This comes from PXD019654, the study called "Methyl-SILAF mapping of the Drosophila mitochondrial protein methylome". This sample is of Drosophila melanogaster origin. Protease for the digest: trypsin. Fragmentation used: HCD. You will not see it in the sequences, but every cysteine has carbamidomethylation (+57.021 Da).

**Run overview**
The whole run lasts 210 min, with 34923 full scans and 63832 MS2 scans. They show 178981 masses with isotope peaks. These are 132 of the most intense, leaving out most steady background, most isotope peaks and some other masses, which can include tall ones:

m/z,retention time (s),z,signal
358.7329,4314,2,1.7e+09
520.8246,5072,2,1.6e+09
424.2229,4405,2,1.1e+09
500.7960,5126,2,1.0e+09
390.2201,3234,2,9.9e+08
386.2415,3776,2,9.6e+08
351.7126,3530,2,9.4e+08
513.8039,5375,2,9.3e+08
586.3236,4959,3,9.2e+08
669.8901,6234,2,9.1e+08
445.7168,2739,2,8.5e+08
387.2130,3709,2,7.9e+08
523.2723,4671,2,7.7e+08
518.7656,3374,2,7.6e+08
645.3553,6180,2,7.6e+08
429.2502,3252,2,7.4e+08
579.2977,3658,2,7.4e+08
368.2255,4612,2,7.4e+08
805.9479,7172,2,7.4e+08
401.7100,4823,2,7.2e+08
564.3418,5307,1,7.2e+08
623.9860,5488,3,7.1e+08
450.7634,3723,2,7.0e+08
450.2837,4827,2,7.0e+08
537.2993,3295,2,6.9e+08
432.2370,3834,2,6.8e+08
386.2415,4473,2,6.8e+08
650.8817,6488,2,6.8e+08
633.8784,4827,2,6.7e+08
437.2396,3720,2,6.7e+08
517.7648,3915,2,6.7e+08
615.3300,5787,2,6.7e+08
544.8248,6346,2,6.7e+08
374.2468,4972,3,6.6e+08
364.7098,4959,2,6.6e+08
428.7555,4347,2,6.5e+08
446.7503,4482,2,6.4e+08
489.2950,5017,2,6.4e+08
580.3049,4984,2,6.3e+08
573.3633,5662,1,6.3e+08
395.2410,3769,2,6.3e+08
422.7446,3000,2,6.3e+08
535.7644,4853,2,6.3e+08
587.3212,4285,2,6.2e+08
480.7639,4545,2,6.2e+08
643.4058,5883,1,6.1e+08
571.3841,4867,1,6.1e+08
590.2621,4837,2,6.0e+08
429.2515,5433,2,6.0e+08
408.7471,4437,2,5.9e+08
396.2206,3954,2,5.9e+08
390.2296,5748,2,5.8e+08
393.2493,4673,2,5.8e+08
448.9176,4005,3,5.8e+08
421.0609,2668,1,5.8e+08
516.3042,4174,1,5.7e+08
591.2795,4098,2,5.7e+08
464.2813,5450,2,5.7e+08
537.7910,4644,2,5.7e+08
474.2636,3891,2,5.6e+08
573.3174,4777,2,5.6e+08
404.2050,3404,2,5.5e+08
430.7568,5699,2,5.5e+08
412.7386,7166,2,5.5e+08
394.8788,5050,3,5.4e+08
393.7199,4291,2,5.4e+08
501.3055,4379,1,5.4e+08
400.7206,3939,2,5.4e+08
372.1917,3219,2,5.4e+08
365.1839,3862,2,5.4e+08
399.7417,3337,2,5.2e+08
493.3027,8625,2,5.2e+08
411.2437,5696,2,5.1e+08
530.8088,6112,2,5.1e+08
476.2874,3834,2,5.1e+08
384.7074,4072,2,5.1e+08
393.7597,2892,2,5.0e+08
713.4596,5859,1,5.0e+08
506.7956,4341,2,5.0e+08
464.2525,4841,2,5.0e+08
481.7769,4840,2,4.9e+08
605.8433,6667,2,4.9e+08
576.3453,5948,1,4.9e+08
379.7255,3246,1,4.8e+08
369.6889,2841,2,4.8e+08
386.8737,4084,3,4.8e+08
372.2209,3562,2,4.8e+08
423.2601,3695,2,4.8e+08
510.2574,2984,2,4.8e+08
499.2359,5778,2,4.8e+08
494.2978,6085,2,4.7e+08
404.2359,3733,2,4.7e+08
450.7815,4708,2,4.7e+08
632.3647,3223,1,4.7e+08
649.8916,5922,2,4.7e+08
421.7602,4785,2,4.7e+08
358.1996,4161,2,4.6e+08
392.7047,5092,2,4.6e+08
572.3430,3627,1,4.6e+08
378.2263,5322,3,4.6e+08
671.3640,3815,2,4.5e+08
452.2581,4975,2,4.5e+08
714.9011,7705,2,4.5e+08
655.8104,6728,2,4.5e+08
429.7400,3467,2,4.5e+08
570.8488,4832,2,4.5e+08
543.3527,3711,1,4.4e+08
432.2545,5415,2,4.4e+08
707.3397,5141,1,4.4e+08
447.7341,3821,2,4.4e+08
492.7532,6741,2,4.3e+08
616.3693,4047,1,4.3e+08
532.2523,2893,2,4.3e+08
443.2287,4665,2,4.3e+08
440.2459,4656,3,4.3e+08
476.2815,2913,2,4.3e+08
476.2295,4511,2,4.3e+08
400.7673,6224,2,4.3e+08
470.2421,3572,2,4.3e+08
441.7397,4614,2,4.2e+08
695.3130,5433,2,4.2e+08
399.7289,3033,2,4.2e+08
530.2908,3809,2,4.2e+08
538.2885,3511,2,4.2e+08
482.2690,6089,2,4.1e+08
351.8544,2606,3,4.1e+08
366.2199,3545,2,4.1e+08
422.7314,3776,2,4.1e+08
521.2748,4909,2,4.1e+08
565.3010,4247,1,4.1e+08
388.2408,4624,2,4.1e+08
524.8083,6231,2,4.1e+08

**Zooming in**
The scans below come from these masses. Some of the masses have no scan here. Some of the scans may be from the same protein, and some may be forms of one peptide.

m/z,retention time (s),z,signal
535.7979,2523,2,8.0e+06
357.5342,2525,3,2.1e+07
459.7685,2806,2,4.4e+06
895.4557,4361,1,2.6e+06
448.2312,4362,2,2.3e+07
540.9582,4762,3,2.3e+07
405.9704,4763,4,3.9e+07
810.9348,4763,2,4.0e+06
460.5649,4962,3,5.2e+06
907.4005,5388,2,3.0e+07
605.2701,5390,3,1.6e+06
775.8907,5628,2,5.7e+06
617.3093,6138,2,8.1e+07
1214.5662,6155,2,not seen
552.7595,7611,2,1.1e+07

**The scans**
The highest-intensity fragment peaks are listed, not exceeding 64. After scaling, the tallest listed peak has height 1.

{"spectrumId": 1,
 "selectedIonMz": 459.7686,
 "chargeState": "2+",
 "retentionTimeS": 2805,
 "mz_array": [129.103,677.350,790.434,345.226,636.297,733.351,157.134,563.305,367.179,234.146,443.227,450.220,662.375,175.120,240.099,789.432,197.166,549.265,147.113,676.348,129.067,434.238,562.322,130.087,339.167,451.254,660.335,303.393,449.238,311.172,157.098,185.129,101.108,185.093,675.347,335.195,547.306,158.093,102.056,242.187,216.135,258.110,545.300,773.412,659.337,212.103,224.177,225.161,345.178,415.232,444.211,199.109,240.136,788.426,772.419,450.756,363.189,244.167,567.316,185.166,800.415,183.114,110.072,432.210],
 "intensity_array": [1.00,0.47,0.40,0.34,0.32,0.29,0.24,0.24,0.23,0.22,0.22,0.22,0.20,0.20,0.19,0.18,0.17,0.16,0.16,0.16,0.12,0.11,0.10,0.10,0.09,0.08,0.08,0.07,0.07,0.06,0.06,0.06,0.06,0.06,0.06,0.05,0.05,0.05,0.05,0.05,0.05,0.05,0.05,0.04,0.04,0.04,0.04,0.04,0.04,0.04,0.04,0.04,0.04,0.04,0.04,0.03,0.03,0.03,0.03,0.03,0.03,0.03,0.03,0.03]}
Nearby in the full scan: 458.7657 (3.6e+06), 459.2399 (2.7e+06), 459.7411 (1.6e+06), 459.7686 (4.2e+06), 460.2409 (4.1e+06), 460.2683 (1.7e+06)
Match: KIDINTSK - secure
From: Succinate dehydrogenase [ubiquinone] iron-sulfur subunit, mitochondrial (SdhB, P21914)
Peak identities: a_1 (101.108), y_1-18 (129.103), y_1-17 (130.087), y_1 (147.113), y_2-18 (216.135), b_2-18 (224.177), b_2-17 (225.161), y_2 (234.146), b_2 (242.187), y_3 (335.195), y_4-17 (432.210), internal DINT (444.211), y_4 (449.238), precursor-17^2 (451.254), y_5-17 (545.300), y_5 (562.322), b_5-17 (567.316), y_6-18 (659.337), y_6 (677.350), b_7 (772.419), y_7-17 (773.412), y_7 (790.434)

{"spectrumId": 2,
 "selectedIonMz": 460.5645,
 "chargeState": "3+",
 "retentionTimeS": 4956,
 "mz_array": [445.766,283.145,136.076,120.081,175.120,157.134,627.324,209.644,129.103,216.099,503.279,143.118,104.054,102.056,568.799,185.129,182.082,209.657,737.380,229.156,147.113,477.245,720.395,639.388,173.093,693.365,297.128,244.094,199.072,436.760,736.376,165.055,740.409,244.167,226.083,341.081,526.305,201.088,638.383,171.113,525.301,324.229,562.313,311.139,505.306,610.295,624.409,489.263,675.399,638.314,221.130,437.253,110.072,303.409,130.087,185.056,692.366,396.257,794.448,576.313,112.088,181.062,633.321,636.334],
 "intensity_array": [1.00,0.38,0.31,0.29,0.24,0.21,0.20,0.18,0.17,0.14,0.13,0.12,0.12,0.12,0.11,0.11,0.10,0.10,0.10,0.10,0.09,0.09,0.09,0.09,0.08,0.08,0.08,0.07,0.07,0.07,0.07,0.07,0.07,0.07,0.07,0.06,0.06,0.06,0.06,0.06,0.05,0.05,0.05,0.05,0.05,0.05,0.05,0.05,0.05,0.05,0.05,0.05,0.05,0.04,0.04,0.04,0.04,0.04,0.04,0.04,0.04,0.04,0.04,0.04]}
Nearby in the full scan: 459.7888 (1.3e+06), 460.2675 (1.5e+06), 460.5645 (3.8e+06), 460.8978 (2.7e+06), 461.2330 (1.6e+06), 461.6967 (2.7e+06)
Match: NEMDPTLTFRR - secure
From: Succinate dehydrogenase [ubiquinone] iron-sulfur subunit, mitochondrial (SdhB, P21914)
Peak identities: immonium E (102.056), immonium M (104.054), immonium R-17 (112.088), immonium F (120.081), y_1 (175.120), a_2 (216.099), b_2-18 (226.083), b_2 (244.094), y_7-18^2 (436.760), y_7-17^2 (437.253), y_7^2 (445.766), y_8^2 (503.279), y_4-17 (562.313), y_9^2 (568.799), y_10^2 (633.321), y_5-17 (675.399)

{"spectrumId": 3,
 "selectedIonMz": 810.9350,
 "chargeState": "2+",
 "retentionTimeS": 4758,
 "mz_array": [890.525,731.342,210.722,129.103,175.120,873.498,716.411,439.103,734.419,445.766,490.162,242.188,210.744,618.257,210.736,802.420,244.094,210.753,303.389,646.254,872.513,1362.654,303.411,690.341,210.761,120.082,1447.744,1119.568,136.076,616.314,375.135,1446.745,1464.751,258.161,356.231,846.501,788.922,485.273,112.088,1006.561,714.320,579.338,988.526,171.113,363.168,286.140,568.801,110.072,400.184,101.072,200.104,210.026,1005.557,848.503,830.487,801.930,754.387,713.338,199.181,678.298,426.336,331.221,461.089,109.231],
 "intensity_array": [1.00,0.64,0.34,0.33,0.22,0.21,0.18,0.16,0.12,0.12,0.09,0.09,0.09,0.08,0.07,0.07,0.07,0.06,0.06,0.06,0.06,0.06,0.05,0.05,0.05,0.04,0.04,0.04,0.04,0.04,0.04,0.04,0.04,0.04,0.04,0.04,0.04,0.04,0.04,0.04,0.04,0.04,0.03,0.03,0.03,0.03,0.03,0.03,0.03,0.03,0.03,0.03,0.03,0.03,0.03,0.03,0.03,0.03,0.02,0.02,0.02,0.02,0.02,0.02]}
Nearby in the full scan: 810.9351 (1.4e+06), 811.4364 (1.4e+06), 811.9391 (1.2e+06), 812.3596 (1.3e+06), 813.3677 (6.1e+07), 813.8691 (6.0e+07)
Relative to scan 2, this peptide measures about 241.18 Da heavier. The peaks in common include scan 2's y_1, y_7^2 and y_9^2. Shifted by that mass: scan 2's b_2 to 485.273 (b_4 here).
Match: IKNEMDPTLTFRR - secure
From: Succinate dehydrogenase [ubiquinone] iron-sulfur subunit, mitochondrial (SdhB, P21914)
Peak identities: immonium R-17 (112.088), immonium F (120.082), y_1 (175.120), b_2 (242.188), internal NE (244.094), y_2 (331.221), b_3 (356.231), internal NEM (375.135), y_7^2 (445.766), b_4 (485.273), internal NEMD (490.162), y_9^2 (568.801), y_4 (579.338), b_5 (616.314), y_11^2 (690.341), b_6-18 (713.338), b_6-17 (714.320), internal PTLTFR (716.411), b_6 (731.342), y_12^2 (754.387), precursor-18^2 (801.930), precursor-17^2 (802.420), y_7-18 (872.513), y_7-17 (873.498), y_7 (890.525), y_8-17 (988.526), y_8 (1005.557), y_9-17 (1119.568), y_11-17 (1362.654), b_12 (1446.745), b_12 M+1 (1447.744)

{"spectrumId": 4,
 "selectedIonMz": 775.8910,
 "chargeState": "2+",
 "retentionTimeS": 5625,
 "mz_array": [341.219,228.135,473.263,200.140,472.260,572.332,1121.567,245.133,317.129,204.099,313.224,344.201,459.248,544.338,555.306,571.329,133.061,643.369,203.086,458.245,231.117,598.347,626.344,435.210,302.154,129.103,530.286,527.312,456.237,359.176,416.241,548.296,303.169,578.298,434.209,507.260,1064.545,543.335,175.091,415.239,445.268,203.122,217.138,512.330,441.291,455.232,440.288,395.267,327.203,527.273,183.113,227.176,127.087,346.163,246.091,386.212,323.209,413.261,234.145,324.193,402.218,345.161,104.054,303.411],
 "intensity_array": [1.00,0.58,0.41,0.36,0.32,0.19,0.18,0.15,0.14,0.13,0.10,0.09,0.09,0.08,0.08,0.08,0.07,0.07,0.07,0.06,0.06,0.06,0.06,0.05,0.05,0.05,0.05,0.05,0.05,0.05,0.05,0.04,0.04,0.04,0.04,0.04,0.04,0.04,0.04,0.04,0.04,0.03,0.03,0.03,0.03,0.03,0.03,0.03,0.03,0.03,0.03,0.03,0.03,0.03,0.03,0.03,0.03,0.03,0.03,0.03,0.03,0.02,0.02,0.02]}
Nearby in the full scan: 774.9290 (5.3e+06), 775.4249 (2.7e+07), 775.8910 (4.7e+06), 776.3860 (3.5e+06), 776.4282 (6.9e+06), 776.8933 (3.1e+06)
Match: AMNIGGTNTLACISK - probable
From: Succinate dehydrogenase [ubiquinone] iron-sulfur subunit, mitochondrial (SdhB, P21914)
Peak identities: immonium M (104.054), y_1-18 (129.103), a_2 (175.091), b_2 (203.086), y_2 (234.145), b_3 (317.129), y_4 (507.260), y_5 (578.298), y_10 (1064.545), y_11 (1121.567)

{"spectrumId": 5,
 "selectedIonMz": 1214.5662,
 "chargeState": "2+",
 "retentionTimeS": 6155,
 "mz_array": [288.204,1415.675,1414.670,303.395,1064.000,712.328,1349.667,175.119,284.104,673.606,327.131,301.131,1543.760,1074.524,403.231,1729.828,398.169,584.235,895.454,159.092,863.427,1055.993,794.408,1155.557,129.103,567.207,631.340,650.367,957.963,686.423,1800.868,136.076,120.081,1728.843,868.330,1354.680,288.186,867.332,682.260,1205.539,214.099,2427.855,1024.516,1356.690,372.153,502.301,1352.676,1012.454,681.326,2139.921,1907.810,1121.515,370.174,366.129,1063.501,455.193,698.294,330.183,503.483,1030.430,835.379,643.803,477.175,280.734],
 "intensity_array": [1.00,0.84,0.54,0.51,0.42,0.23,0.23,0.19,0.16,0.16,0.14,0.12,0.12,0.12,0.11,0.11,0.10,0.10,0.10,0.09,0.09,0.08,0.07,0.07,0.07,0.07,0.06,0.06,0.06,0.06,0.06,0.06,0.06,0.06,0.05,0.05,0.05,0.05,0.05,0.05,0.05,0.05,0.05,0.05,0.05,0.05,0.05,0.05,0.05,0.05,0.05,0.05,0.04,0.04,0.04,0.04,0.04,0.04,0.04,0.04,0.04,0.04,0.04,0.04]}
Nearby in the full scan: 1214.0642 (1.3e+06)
Match: WNPDNAGEKPYMQ[+0.9840]TYEVDLR selected as M+1 - probable
From: Succinate dehydrogenase [ubiquinone] iron-sulfur subunit, mitochondrial (SdhB, P21914)
Peak identities: immonium Y (136.076), immonium W (159.092), y_1 (175.119), b_2-17 (284.104), y_2 (288.204), b_2 (301.131), internal NPD (327.131), internal NAGE (372.153), internal PDNA (398.169), y_3 (403.231), internal PDNAG (455.193), y_4 (502.301), internal PDNAGE (584.235), y_5 (631.340), b_6 (698.294), y_6 (794.408), b_8-17 (867.332), b_8-17 M+1 (868.330), y_7 (895.454), y_16^2 (957.963), b_9 (1012.454), y_8 (1024.516), y_18^2 (1064.000), y_9 (1155.557), precursor-17^2 (1205.539), y_11 (1415.675), y_12 (1543.760), y_14 (1729.828), y_15 (1800.868), b_16-18 (1907.810), b_18 (2139.921)

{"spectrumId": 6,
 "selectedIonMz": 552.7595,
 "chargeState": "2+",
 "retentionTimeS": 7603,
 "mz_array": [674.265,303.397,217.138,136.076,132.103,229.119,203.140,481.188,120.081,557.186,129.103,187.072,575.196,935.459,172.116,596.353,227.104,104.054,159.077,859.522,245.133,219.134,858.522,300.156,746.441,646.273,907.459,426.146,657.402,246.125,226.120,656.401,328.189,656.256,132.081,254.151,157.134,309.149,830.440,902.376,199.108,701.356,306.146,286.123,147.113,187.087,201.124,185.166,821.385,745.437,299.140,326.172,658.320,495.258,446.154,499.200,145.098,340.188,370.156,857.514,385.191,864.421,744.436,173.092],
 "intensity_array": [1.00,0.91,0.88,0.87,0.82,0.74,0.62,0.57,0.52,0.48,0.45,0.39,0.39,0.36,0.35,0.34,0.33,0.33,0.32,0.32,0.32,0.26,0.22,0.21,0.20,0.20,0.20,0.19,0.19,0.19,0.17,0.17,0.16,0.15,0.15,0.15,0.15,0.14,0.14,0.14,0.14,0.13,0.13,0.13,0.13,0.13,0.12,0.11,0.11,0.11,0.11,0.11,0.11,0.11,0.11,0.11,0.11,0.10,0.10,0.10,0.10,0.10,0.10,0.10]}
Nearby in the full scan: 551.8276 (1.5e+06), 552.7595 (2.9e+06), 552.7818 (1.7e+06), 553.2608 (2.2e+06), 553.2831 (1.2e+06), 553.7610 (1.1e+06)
Match: ECGPMVLDAL - favoured
From: Succinate dehydrogenase [ubiquinone] iron-sulfur subunit, mitochondrial (SdhB, P21914), if the peptide is right
Peak identities: immonium M (104.054), y_1 (132.103), y_2 (203.140), internal GPM (286.123), y_3-18 (300.156), internal VLD (328.189), internal GPMV (385.191), b_4-18 (426.146), internal CGPM (446.154), b_5-18 (557.186), b_5 (575.196), a_6 (646.273), b_6-18 (656.256), b_6 (674.265), b_8 (902.376)

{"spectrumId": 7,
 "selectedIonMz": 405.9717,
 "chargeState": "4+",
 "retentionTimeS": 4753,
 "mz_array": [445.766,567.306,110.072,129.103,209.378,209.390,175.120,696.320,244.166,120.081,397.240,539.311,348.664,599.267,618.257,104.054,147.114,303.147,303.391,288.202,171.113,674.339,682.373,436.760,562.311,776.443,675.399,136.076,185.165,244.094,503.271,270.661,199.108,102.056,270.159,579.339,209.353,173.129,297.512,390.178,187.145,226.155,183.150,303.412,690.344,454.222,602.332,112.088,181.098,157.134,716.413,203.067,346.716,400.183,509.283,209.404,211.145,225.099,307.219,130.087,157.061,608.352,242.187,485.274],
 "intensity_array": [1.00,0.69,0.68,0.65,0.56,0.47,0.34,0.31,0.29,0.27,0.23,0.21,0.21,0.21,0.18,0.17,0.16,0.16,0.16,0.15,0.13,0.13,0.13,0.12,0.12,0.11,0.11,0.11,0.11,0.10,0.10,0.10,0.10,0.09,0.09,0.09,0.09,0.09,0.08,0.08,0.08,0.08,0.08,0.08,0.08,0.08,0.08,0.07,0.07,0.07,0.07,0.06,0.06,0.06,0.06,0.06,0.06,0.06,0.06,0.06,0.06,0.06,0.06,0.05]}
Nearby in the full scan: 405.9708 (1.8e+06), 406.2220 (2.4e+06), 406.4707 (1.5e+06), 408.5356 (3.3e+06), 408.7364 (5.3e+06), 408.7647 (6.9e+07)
Same neutral mass as scan 3, at another charge and at about the same time. Recurring here: that scan's b_2, b_4, y_1, y_4, y_7^2 and y_11^2.
Match: IKNEMDPTLTFRR - secure
From: Succinate dehydrogenase [ubiquinone] iron-sulfur subunit, mitochondrial (SdhB, P21914)
Peak identities: immonium E (102.056), immonium M (104.054), immonium R-17 (112.088), immonium F (120.081), y_1 (175.120), b_2 (242.187), y_7^3 (297.512), y_5^2 (346.716), y_6^2 (397.240), y_7-18^2 (436.760), y_7^2 (445.766), b_4 (485.274), y_4-17 (562.311), y_4 (579.339), y_5-17 (675.399), y_11^2 (690.344), internal PTLTFR (716.413), y_6-17 (776.443)

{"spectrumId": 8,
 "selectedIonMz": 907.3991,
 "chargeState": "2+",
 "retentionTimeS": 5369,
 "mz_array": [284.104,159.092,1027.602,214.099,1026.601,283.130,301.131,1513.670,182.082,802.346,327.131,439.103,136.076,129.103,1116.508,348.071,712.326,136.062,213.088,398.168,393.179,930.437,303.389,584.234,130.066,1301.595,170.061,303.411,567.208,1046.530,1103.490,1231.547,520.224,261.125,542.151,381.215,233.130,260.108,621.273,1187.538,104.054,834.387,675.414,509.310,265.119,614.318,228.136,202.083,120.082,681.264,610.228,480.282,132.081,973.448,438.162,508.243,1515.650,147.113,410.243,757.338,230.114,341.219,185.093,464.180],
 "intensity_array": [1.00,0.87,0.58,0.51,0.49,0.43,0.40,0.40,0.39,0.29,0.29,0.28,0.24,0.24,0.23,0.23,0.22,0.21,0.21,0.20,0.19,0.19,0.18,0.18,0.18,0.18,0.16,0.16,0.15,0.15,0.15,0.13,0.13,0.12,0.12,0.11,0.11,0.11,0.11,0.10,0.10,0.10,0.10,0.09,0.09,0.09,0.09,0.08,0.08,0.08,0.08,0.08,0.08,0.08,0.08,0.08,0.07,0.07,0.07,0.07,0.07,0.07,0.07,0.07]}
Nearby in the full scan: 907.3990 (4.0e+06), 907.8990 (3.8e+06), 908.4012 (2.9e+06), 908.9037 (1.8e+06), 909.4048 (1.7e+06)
Match: WNPDNAGEKPYMQTY - secure
From: Succinate dehydrogenase [ubiquinone] iron-sulfur subunit, mitochondrial (SdhB, P21914)
Peak identities: immonium M (104.054), immonium Y (136.076), immonium W (159.092), y_1 (182.082), internal PD-28 (185.093), internal PD (213.088), internal QT (230.114), internal PY-28 (233.130), internal MQ (260.108), internal PY (261.125), y_2-18 (265.119), y_2 (283.130), b_2-17 (284.104), b_2 (301.131), internal NPD (327.131), y_3-18 (393.179), internal PDNA (398.168), internal PYMQ (520.224), internal PDNAGE (584.234), b_5-17 (610.228), internal PYMQT (621.273), b_6-17 (681.264), y_13^2 (757.338), y_6 (802.346), y_7 (930.437), y_9 (1116.508), y_10 (1187.538), y_11 (1301.595), y_13 (1513.670)

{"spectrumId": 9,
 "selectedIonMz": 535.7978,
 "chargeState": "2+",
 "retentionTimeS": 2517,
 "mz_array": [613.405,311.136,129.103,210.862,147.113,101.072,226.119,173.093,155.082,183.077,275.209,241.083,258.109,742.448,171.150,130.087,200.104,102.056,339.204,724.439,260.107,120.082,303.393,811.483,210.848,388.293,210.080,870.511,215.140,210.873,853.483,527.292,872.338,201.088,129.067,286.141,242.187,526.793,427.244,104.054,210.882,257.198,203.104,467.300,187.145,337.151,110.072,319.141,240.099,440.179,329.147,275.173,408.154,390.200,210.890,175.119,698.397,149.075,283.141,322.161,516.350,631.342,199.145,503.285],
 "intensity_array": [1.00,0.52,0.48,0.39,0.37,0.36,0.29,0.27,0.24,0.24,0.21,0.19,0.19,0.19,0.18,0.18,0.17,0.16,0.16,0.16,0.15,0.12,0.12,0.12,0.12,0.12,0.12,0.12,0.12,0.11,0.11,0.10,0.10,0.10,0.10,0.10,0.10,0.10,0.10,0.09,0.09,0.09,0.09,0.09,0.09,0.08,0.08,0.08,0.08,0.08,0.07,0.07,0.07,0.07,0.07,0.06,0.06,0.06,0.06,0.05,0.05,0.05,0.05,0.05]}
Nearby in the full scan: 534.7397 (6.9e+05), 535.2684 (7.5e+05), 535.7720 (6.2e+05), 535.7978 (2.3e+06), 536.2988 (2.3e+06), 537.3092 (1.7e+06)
Match: EAQEPQIKK - secure
From: Succinate dehydrogenase [ubiquinone] iron-sulfur subunit, mitochondrial (SdhB, P21914)
Peak identities: immonium Q (101.072), a_1 (102.056), y_1-18 (129.103), y_1-17 (130.087), y_1 (147.113), a_2 (173.093), b_2-18 (183.077), internal AQ (200.104), b_2 (201.088), internal PQ (226.119), internal QE-18 (240.099), internal IK (242.187), y_2-18 (257.198), internal QE (258.109), y_2 (275.209), b_3-18 (311.136), b_3 (329.147), internal PQI (339.204), y_3 (388.293), y_7-17^2 (427.244), b_4-18 (440.179), internal PQIK (467.300), y_4 (516.350), precursor-18^2 (526.793), precursor-18^2 M+1 (527.292), y_5 (613.405), y_6-18 (724.439), y_6 (742.448), y_7-17 (853.483), y_7 (870.511)

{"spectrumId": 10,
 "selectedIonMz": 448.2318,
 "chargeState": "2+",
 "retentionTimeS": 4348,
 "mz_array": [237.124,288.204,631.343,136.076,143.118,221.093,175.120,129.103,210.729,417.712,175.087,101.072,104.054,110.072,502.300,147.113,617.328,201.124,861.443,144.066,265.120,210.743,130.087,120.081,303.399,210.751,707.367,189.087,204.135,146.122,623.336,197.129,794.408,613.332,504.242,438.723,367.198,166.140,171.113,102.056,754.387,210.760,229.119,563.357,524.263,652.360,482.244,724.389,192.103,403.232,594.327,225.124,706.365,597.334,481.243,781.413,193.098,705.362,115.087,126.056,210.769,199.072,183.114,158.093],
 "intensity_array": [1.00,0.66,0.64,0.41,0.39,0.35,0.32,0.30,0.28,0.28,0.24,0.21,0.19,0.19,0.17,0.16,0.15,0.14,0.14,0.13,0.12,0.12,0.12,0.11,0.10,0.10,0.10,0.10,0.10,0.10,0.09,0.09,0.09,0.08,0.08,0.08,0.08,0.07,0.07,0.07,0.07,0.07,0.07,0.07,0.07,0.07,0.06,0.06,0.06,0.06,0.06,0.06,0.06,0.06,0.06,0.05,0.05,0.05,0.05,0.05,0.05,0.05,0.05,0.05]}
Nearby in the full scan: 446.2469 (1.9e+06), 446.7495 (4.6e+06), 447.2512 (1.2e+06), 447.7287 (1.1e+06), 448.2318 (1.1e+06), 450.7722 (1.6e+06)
Match: TYEVDLR - secure
From: Succinate dehydrogenase [ubiquinone] iron-sulfur subunit, mitochondrial (SdhB, P21914)
Peak identities: immonium E (102.056), immonium Y (136.076), y_1-17 (158.093), y_1 (175.120), a_2 (237.124), b_2 (265.120), y_2 (288.204), y_3 (403.232), y_4 (502.300), y_5-18 (613.332), y_5 (631.343), y_6 (794.408)

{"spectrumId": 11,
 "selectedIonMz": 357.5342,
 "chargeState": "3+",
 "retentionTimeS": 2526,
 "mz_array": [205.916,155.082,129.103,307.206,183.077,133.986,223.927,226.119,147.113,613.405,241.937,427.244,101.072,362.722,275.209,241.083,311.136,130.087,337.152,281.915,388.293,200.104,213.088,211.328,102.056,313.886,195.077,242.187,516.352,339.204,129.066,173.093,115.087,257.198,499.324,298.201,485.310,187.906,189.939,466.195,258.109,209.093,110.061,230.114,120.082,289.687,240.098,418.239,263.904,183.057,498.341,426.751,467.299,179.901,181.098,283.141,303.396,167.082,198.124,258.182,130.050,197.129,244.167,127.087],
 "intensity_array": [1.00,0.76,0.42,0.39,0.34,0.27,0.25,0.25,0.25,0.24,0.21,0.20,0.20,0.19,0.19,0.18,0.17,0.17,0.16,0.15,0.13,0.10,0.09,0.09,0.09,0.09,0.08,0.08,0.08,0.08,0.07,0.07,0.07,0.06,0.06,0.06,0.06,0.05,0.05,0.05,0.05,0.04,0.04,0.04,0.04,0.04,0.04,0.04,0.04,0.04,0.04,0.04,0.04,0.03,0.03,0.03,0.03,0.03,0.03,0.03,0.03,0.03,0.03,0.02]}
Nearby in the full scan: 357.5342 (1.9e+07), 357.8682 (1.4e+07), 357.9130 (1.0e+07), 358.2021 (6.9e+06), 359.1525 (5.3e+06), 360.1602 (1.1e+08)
The same neutral mass as scan 9, at another charge and at about the same time. Shared peaks include that scan's y_1, y_2, y_3, y_4 and y_5.
Match: EAQEPQIKK - secure
From: Succinate dehydrogenase [ubiquinone] iron-sulfur subunit, mitochondrial (SdhB, P21914)
Peak identities: immonium Q (101.072), a_1 (102.056), y_1-18 (129.103), y_1-17 (130.087), y_1 (147.113), a_2 (173.093), b_2-18 (183.077), y_2-18 (257.198), y_2-17 (258.182), y_2 (275.209), y_5^2 (307.206), b_3-18 (311.136), internal PQI (339.204), y_6-18^2 (362.722), y_3 (388.293), y_7-18^2 (426.751), y_7-17^2 (427.244), internal PQIK (467.299), y_4-18 (498.341), y_4-17 (499.324), y_4 (516.352), y_5 (613.405)

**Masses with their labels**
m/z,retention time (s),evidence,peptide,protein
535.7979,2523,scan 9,EAQEPQIKK,SdhB
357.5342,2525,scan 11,EAQEPQIKK,SdhB
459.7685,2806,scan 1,KIDINTSK,SdhB
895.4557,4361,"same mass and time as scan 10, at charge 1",TYEVDLR,SdhB
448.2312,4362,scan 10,TYEVDLR,SdhB
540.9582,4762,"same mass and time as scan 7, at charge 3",IKNEMDPTLTFRR,SdhB
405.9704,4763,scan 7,IKNEMDPTLTFRR,SdhB
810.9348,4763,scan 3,IKNEMDPTLTFRR,SdhB
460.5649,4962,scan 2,NEMDPTLTFRR,SdhB
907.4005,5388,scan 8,WNPDNAGEKPYMQTY,SdhB
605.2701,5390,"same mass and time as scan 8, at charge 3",WNPDNAGEKPYMQTY,SdhB
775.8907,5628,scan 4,AMNIGGTNTLACISK,SdhB
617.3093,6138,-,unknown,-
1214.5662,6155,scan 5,WNPDNAGEKPYMQ[+0.9840]TYEVDLR selected as M+1,SdhB
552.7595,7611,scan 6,ECGPMVLDAL (uncertain),"SdhB, if the peptide is right"

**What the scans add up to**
- Scans 1, 2, 3, 4, 5, 7, 8, 9, 10 and 11: 8 peptides of Succinate dehydrogenase [ubiquinone] iron-sulfur subunit, mitochondrial (SdhB, P21914). These scans cover residues 40-48, 54-73, 86-98 and 109-130 of its 297 residues. Scan 6 may belong here too.